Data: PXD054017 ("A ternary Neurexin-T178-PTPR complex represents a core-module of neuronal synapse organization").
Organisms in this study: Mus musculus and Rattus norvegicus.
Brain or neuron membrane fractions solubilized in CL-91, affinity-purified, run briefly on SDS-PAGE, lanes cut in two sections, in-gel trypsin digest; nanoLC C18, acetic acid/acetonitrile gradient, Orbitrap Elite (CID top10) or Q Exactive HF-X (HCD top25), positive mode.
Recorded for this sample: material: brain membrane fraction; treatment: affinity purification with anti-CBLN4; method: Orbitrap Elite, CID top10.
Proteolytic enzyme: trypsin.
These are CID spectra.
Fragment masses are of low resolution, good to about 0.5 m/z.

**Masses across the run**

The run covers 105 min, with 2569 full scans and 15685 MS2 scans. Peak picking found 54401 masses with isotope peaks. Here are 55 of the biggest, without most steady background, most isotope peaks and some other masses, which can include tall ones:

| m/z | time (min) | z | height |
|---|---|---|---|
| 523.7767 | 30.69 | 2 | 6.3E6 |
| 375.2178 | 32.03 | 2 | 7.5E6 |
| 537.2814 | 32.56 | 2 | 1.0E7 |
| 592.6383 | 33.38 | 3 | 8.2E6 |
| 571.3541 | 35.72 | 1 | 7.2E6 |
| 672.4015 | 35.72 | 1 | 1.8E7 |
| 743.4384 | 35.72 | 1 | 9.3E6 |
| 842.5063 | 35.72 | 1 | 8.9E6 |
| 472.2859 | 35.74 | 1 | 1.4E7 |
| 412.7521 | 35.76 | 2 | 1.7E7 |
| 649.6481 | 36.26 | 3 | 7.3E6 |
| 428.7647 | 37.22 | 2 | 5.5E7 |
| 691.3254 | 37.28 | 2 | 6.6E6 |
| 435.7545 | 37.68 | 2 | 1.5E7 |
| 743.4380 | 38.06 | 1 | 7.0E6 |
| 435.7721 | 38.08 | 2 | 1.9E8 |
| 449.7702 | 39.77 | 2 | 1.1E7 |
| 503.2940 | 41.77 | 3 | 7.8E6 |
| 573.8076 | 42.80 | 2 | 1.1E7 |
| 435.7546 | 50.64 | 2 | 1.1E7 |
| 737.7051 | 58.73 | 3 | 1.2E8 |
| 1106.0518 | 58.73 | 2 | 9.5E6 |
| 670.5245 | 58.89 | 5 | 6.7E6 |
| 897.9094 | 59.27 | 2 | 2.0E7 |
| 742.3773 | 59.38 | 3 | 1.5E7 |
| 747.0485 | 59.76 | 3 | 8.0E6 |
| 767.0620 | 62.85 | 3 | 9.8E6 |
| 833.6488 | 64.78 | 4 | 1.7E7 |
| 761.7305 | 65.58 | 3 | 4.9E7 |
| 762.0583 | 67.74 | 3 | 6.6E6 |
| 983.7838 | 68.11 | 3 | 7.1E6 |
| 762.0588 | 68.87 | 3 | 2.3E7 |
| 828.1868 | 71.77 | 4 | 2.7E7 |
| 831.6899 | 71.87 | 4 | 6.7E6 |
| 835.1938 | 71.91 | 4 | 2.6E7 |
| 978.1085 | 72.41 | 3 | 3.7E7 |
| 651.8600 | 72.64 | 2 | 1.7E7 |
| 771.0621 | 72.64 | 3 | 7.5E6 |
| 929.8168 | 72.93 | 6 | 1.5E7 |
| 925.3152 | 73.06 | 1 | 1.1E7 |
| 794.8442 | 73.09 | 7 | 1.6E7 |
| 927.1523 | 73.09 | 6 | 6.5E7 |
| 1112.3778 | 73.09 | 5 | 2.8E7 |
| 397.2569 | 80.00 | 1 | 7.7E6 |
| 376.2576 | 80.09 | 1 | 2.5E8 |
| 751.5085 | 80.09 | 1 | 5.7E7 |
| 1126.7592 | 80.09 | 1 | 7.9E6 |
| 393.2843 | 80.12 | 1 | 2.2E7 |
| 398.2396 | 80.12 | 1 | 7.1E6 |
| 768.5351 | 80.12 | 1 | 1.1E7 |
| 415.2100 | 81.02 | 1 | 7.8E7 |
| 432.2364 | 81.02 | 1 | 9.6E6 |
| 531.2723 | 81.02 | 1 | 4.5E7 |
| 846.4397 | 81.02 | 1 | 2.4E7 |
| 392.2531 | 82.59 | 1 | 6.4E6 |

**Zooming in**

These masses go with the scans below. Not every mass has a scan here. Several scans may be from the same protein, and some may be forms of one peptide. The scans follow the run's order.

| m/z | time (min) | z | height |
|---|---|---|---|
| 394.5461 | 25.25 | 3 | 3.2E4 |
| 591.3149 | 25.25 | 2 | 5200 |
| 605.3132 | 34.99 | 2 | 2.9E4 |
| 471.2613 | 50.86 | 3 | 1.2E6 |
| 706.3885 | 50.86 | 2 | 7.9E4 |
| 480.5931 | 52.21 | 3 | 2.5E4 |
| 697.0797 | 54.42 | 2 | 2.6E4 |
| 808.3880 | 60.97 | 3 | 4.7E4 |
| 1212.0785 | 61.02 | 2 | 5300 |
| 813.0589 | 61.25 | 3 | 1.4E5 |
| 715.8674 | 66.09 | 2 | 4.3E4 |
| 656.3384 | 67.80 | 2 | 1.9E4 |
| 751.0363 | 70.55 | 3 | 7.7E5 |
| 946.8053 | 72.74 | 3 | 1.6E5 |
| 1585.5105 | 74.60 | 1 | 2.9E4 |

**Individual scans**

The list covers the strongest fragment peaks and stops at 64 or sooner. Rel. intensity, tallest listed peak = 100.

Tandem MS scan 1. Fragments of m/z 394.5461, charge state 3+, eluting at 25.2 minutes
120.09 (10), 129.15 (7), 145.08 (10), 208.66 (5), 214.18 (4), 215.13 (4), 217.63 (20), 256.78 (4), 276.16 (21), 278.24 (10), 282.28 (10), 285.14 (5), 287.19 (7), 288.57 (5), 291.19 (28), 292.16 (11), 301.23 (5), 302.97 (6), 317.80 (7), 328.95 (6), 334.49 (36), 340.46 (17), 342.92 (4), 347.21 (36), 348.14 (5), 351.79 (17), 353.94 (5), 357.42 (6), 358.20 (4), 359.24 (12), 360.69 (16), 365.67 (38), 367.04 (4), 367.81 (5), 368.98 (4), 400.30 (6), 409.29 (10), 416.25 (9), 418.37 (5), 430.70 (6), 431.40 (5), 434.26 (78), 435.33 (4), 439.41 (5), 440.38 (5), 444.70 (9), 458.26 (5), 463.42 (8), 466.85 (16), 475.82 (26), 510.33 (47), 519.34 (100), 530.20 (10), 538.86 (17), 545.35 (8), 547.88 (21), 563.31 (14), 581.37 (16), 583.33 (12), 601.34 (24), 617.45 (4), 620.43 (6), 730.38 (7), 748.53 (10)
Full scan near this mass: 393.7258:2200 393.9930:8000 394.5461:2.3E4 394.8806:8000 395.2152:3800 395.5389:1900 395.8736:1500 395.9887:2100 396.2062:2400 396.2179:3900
Assignment: SGSAKVAFSATR (0.99)
Peak labels: y2 276.16, y3 347.21, y4 434.26, y4++ 217.63, y5 581.37, y5++ 291.19, y9++ 475.82, y10++ 519.34, y11++ 547.88, b2 145.08, b6 530.20, b7 601.34, b7++ 301.23, b8 748.53, b9++ 418.37, y4-H2O 416.25, y5-H2O 563.31, y9-H2O++ 466.85, y10-H2O++ 510.33, y11-H2O++ 538.86, b3-H2O 214.18, b4-H2O 285.14, b7-H2O 583.33, b8-H2O 730.38, b9-H2O++ 409.29, b10-H2O++ 444.70, y11+++ or b8-H2O++ 365.67, imm. F 120.09, y4 isotope 435.33

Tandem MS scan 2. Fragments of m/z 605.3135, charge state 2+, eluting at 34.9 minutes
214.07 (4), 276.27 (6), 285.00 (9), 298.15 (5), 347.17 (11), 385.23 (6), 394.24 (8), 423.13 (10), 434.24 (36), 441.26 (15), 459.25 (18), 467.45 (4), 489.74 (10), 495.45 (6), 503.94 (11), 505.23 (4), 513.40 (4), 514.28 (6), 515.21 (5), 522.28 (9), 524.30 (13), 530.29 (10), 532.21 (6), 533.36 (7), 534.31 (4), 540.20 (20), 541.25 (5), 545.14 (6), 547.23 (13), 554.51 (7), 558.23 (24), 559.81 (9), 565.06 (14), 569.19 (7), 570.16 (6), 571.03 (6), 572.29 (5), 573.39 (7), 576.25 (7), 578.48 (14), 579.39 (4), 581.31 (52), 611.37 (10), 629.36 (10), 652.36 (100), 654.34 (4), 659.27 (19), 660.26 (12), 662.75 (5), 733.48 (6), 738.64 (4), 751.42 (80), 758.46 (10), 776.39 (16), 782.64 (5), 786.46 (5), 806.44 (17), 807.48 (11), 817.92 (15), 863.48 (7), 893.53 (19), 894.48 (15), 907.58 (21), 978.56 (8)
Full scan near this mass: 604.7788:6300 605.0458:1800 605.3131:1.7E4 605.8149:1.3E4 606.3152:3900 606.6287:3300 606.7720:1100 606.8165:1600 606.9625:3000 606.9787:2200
Against scan 1, this peptide measures about 28.00 Da heavier. Recurring here: that scan's y2, y3, y4 and y5. Shifted by that mass, divided by the ion's charge: scan 1's b6 to 558.23, b7 to 629.36, b8 to 776.39, y9++ to 489.74, y10++ to 533.36.
Assignment: SGSAK(fo)VAFSATR (0.90)
Peak labels: y2 276.27, y3 347.17, y4 434.24, y5 581.31, y6 652.36, y7 751.42, y8 907.58, y9 978.56, y9++ 489.74, y10++ 533.36, b5 459.25, b6 558.23, b7 629.36, b8 776.39, b9 863.48, y7-H2O 733.48, b3-H2O 214.07, b5-H2O 441.26, b6-H2O 540.20, b7-H2O 611.37, b8-H2O 758.46, a6 530.29

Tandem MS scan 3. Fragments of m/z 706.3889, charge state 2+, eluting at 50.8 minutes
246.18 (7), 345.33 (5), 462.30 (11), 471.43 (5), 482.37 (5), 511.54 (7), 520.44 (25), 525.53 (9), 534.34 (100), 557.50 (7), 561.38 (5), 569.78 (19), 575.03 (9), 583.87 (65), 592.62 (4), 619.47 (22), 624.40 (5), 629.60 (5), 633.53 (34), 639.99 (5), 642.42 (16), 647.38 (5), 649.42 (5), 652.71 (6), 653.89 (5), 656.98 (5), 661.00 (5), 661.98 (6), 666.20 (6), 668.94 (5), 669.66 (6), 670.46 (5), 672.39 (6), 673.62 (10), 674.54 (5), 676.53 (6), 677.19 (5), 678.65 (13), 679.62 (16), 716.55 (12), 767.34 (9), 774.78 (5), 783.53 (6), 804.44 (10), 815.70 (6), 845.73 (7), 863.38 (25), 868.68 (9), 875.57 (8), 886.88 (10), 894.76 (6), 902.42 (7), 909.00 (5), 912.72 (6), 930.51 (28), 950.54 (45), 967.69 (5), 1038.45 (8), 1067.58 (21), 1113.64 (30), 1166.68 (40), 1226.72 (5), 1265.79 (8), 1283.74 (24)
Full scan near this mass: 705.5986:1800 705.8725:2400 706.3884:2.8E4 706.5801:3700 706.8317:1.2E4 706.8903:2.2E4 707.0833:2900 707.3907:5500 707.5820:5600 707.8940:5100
Assignment: KGIYSFSFHVVK (0.99)
Peak labels: y2 246.18, y3 345.33, y4 482.37, y6 716.55, y7 863.38, y8 950.54, y9 1113.64, y9++ 557.50, y10 1226.72, y11 1283.74, y11++ 642.42, b4 462.30, b7 783.53, b8 930.51, b9 1067.58, b9++ 534.34, b10 1166.68, b10++ 583.87, b11 1265.79, b11++ or y11-H2O++ 633.53

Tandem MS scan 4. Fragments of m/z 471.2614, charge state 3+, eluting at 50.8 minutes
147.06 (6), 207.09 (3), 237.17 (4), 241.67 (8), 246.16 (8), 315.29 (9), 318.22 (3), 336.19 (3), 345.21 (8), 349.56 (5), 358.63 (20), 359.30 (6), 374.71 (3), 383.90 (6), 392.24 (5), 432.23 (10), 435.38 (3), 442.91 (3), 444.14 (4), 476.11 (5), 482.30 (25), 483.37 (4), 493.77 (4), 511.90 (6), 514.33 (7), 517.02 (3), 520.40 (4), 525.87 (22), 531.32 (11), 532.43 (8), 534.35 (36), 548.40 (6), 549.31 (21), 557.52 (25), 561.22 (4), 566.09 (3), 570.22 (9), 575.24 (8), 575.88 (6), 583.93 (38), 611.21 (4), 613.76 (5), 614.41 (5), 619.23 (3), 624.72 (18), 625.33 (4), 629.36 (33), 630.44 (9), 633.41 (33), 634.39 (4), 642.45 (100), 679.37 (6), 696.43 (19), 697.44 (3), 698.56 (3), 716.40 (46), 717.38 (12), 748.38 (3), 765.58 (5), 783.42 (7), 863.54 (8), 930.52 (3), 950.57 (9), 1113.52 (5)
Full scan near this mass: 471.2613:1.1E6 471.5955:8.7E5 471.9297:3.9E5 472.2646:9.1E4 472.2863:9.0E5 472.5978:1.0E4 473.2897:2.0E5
The same neutral mass as scan 3, at another charge and at about the same time. Recurring here: that scan's y3, y4, y6, y7, y8, y9, y9++ and y11++.
Assignment: KGIYSFSFHVVK (0.99)
Peak labels: y1 147.06, y2 246.16, y3 345.21, y4 482.30, y4++ 241.67, y5 629.36, y5++ 315.29, y6 716.40, y6++ 358.63, y7 863.54, y7++ 432.23, y8 950.57, y9 1113.52, y9++ 557.52, y10++ 613.76, y11++ 642.45, b5 549.31, b6 696.43, b7 783.42, b7++ 392.24, b8 930.52, b9++ 534.35, b10++ 583.93, b11++ 633.41, b5-H2O 531.32, b6-NH3 679.37, b10-NH3++ or b10-H2O++ 575.24, b11-H2O++ or b11-NH3++ 624.72, y4 isotope 483.37, y5 isotope 630.44, b6 isotope 697.44, y6 isotope 717.38

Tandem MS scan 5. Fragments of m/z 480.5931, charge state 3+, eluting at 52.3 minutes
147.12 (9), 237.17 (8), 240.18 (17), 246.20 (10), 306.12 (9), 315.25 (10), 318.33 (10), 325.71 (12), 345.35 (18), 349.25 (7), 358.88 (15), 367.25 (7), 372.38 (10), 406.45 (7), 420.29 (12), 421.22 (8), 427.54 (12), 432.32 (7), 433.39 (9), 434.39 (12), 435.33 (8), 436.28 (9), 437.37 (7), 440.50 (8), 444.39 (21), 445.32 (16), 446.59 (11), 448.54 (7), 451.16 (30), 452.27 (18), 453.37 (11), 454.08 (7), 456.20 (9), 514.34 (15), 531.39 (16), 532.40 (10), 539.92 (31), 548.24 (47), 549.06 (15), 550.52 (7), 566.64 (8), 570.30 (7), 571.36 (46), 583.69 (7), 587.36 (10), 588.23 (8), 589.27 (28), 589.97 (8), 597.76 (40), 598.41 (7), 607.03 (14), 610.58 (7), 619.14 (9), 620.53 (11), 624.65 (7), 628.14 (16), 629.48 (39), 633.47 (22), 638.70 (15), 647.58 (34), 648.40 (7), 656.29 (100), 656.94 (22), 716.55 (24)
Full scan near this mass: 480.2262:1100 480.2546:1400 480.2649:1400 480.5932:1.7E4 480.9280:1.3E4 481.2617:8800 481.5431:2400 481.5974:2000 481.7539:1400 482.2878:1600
Compared with scan 3, the neutral mass is about 27.99 Da heavier. Shared peaks include scan 3's y2, y3 and y6. Shifted by that mass, divided by the ion's charge: scan 3's b9++ to 548.24, b10++ to 597.76, y9++ to 571.36, y11++ to 656.29.
Assignment: KGIYS(fo)FSFHVVK (0.65); KGIYSFS(fo)FHVVK (0.15); something unlisted (0.20)
The doubt is over which residue is modified.
Peak labels (best match): y1 147.12, y2 246.20, y3 345.35, y5 629.48, y6 716.55, y6++ 358.88, y9++ 571.36, y10++ 628.14, y11++ 656.29, b7++ 406.45, b9++ 548.24, b10++ 597.76, b11++ 647.58, b4-H2O 444.39

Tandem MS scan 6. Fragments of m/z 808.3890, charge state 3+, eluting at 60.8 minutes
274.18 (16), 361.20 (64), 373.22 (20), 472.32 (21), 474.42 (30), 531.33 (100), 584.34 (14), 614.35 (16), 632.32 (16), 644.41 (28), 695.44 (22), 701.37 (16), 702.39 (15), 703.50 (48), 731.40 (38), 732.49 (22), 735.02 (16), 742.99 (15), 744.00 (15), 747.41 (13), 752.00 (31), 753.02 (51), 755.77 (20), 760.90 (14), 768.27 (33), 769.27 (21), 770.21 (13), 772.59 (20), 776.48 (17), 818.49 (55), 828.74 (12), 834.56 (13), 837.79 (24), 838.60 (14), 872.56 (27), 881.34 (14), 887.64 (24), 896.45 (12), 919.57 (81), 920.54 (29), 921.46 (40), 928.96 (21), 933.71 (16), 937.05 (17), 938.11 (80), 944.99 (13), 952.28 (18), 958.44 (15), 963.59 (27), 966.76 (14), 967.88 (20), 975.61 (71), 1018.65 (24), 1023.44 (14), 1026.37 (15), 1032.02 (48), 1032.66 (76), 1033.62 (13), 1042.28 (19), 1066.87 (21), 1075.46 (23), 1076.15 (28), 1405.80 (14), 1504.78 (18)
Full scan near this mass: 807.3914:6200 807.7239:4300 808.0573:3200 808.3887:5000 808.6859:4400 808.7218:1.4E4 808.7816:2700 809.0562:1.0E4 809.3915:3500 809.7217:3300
Assignment: C(cam)LVVC(cam)DSSPSGDGAVTSSLGISVR (0.99)
Peak labels: y3 361.20, y4 474.42, y5 531.33, y6 644.41, y7 731.40, y8 818.49, y9 919.57, y10 1018.65, y15 1405.80, y16++ 752.00, y19++ 896.45, y21++ 1026.37, b3 373.22, b4 472.32, b5 632.32, b6 747.41, b8 921.46, b15 1504.78, b15++ 753.02, b20++ 975.61, b21++ 1032.02, y16-H2O++ 742.99, y19-H2O++ 887.64, b5-H2O 614.35, b19-H2O++ 938.11, y2 or b2 274.18, b14++ or y15++ 703.50, y22++ or b22++ 1075.46, y7 isotope 732.49, y9 isotope 920.54

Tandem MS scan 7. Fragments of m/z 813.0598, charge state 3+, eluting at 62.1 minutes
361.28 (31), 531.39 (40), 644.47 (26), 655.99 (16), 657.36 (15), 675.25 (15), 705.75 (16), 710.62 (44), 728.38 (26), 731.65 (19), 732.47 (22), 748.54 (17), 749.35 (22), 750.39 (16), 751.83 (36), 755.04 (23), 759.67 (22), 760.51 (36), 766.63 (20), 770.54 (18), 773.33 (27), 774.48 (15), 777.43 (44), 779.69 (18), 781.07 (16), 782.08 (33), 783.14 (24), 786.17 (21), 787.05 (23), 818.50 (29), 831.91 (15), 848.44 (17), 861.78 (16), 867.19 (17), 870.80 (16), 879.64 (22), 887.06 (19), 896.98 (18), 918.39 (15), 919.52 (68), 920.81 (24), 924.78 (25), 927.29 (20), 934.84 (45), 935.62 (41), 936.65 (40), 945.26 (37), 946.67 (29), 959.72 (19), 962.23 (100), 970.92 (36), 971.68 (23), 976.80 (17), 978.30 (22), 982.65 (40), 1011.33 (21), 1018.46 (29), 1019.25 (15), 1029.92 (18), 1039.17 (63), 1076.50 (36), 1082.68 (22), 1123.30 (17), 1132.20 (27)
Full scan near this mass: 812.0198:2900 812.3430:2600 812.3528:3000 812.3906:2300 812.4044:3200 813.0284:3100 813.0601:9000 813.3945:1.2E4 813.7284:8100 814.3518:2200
Assignment: C(pam)LVVC(cam)DSSPSGDGAVTSSLGISVR (0.35); something unlisted (0.65)
Peak labels: y3 361.28, y5 531.39, y6 644.47, y8 818.50, y9 919.52, y16++ 751.83, y20++ 976.80, b7 848.44, b14++ 710.62, b20++ 982.65, b21++ 1039.17, b22++ 1082.68, b19-H2O++ 945.26, b23-H2O++ or y23-H2O++ 1123.30, b23++ or y23++ 1132.20

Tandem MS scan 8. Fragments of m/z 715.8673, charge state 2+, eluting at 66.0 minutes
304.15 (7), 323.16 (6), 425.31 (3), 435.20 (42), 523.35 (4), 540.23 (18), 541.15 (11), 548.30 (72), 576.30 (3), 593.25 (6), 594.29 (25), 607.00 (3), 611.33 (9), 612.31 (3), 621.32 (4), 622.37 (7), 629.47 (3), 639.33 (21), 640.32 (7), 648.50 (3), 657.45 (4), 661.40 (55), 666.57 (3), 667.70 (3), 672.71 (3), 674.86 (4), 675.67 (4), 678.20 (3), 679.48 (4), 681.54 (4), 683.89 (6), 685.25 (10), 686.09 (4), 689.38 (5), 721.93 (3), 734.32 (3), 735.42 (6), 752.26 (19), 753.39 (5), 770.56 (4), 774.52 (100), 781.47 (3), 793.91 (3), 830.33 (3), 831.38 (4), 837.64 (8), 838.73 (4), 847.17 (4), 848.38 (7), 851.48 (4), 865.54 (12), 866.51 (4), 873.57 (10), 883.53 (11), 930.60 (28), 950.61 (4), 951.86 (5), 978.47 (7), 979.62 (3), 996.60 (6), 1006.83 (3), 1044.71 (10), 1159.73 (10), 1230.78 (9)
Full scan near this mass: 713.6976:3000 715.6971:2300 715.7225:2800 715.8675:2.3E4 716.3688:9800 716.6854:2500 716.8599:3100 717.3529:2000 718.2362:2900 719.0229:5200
Assignment: EAAS(fo)NGVLLLMER (0.85); something unlisted (0.15)
Peak labels: y2 304.15, y3 435.20, y4 548.30, y5 661.40, y6 774.52, y7 873.57, y8 930.60, y9 1044.71, y10 1159.73, y11 1230.78, b7 657.45, b8 770.56, b9 883.53, b10 996.60, b6-H2O 540.23, b7-H2O 639.33, b9-H2O 865.54

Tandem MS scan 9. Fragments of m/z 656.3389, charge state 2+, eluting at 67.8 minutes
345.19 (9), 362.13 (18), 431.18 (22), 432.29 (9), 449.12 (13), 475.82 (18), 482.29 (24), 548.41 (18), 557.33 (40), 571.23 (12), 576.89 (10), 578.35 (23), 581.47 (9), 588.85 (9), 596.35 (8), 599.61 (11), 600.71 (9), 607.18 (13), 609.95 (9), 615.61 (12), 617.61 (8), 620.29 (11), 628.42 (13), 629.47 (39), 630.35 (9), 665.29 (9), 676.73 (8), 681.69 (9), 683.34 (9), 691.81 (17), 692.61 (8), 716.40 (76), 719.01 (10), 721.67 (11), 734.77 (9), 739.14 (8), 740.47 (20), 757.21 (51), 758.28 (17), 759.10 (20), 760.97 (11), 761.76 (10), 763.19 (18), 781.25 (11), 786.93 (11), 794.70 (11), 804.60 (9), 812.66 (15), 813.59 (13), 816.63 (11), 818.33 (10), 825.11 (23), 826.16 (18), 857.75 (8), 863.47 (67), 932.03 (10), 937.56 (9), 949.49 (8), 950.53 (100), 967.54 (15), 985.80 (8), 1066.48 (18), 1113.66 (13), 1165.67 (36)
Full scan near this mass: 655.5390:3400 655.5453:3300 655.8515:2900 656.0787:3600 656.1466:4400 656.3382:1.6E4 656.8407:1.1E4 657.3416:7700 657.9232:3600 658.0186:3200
Against scan 4, this peptide measures about 100.10 Da lighter. The peaks in common include that scan's y3, y4, y5, y6, y7, y8, y9 and y9++. Shifted by that mass: that scan's b5 to 449.12 (b4 here), b6 to 596.35 (b5 here), b7 to 683.34 (b6 here).
Assignment: (fo)-GIYSFSFHVVK (0.90)
Peak labels: y3 345.19, y4 482.29, y5 629.47, y6 716.40, y7 863.47, y8 950.53, y8++ 475.82, y9 1113.66, y9++ 557.33, b3 362.13, b4 449.12, b5 596.35, b6 683.34, b8 967.54, b9 1066.48, b10 1165.67, b4-H2O 431.18, b5-H2O 578.35, b6-H2O 665.29, b8-H2O 949.49, y5 isotope 630.35

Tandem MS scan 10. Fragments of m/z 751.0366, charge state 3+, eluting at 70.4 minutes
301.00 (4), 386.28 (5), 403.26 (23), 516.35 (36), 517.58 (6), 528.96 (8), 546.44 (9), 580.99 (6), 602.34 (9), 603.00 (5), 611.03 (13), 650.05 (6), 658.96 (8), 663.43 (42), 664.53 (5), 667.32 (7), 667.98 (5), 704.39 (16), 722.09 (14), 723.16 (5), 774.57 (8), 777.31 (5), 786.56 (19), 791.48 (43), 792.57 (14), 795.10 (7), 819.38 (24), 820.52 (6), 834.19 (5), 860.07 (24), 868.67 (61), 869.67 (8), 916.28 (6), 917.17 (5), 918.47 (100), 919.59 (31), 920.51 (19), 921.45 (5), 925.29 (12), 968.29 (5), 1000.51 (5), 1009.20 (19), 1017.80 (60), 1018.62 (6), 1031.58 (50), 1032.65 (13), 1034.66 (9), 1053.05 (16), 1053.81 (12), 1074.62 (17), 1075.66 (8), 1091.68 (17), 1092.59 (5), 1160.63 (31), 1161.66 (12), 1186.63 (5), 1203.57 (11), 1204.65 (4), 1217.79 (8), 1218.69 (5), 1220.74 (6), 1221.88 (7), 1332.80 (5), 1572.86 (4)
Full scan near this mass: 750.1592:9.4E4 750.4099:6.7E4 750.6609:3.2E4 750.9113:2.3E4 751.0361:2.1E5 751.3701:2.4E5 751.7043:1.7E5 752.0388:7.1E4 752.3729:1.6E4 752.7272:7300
Assignment: none found

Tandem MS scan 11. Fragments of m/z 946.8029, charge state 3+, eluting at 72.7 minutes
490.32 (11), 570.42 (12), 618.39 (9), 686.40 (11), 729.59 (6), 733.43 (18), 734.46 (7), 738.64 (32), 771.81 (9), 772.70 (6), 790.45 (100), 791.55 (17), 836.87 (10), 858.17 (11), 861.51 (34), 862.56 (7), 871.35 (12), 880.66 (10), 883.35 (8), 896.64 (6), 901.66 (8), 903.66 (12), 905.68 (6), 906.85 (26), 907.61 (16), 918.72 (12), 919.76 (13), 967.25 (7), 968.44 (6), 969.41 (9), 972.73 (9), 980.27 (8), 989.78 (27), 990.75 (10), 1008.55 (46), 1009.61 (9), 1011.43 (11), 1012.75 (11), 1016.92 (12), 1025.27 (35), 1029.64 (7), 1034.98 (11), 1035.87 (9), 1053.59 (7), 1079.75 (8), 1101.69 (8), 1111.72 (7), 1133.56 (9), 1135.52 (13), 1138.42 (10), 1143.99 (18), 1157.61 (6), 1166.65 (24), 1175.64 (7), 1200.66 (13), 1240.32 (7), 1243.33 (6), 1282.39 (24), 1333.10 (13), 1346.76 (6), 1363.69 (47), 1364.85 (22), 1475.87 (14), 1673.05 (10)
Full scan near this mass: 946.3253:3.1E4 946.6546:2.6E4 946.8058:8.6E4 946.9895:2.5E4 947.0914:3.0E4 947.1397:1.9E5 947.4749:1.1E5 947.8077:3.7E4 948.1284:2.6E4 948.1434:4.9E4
Assignment: QTIQVSLMQNGYPVISAFAGDQDVTR (0.99)
Peak labels: y4 490.32, y5 618.39, y6 733.43, y7 790.45, y8 861.51, y9 1008.55, y11 1166.65, y14 1475.87, y14++ 738.64, y17++ 905.68, y18++ 969.41, y19++ 1034.98, y21++ 1135.52, b5 570.42, b8 901.66, b9 1029.64, b11 1200.66, b12 1363.69, b15 1673.05, b15++ 836.87, b16++ 880.66, b18++ 989.78, b19++ 1025.27, b20++ 1053.59, b24++ 1282.39, b25++ 1333.10, y14-H2O++ 729.59, y17-H2O++ 896.64, y6 isotope 734.46, y7 isotope 791.55, y8 isotope 862.56, y9 isotope 1009.61, b12 isotope 1364.85

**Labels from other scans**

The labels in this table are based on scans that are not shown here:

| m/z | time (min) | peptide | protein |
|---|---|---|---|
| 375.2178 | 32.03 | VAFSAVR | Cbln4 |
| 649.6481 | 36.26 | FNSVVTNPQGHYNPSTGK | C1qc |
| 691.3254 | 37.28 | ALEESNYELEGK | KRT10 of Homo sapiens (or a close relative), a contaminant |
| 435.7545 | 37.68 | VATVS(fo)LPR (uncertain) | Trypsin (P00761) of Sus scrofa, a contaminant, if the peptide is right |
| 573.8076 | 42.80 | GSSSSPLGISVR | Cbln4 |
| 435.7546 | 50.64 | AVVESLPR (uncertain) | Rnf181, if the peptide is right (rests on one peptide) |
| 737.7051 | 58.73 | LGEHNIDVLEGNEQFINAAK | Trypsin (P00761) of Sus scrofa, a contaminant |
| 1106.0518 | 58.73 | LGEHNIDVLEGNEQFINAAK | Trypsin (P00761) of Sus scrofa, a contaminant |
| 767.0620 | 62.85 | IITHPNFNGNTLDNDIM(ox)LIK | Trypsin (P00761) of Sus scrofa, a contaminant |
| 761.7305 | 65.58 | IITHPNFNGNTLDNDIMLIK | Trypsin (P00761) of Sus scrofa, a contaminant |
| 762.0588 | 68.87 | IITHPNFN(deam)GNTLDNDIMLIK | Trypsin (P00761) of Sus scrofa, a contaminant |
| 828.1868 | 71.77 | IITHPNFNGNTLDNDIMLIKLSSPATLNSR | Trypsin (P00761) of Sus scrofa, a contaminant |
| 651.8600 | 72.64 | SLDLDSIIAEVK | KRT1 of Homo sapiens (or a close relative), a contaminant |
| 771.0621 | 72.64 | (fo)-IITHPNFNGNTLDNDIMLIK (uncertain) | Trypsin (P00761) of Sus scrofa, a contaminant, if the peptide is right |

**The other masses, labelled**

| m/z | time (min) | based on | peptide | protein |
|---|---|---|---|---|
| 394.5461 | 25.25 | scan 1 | SGSAKVAFSATR | Cbln2 |
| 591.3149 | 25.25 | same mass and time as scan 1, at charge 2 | SGSAKVAFSATR | Cbln2 |
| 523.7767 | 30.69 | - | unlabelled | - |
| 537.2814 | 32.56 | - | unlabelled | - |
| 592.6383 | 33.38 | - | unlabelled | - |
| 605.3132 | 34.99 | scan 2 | SGSAK(fo)VAFSATR | Cbln2 |
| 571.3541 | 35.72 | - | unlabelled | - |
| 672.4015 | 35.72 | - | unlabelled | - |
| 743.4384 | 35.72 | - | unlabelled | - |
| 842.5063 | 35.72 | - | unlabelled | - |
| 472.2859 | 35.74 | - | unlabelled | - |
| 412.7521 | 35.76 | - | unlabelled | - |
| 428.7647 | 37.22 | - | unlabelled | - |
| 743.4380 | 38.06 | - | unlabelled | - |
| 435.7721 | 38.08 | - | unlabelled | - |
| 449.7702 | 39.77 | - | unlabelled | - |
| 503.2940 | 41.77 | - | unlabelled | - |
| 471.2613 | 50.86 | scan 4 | KGIYSFSFHVVK | Cbln2 |
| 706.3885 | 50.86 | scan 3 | KGIYSFSFHVVK | Cbln2 |
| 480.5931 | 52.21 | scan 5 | KGIYS(fo)FSFHVVK (site uncertain) | Cbln2 |
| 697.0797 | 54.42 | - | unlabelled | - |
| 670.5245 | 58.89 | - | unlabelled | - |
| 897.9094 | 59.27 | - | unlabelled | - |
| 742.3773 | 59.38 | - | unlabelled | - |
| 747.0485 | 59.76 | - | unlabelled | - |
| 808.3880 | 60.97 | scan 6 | C(cam)LVVC(cam)DSSPSGDGAVTSSLGISVR | Cbln2 |
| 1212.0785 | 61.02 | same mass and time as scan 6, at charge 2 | C(cam)LVVC(cam)DSSPSGDGAVTSSLGISVR | Cbln2 |
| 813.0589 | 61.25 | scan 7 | C(pam)LVVC(cam)DSSPSGDGAVTSSLGISVR (only a guess) | Cbln2, if the peptide is right |
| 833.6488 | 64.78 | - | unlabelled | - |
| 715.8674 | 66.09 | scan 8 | EAAS(fo)NGVLLLMER | Cbln2 |
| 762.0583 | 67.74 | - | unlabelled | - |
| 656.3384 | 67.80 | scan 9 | (fo)-GIYSFSFHVVK | Cbln2 |
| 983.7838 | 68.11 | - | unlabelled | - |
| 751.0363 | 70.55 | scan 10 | unlabelled | - |
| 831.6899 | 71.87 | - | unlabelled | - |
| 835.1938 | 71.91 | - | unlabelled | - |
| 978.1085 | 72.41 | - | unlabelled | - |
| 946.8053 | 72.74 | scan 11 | QTIQVSLMQNGYPVISAFAGDQDVTR | Cbln2 |
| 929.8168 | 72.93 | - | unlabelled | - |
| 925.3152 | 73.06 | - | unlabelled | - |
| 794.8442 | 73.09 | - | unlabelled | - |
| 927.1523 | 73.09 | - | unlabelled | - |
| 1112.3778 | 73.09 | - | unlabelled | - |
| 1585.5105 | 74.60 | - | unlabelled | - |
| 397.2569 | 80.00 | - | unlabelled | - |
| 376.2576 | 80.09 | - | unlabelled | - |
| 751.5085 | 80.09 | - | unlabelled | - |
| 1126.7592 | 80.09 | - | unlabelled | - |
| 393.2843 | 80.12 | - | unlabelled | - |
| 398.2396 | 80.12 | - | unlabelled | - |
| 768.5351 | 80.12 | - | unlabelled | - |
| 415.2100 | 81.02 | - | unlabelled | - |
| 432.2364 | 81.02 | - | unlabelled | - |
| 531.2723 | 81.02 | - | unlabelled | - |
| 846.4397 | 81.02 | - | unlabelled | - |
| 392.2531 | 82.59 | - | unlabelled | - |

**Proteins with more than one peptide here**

- Scans 1, 2, 3, 4, 5, 6, 8, 9 and 11: 6 peptides of Cerebellin-2 (Cbln2, Q8BGU2). These scans cover residues 64-99, 140-151 and 156-194 of its 224 residues. Scan 7 may belong here too.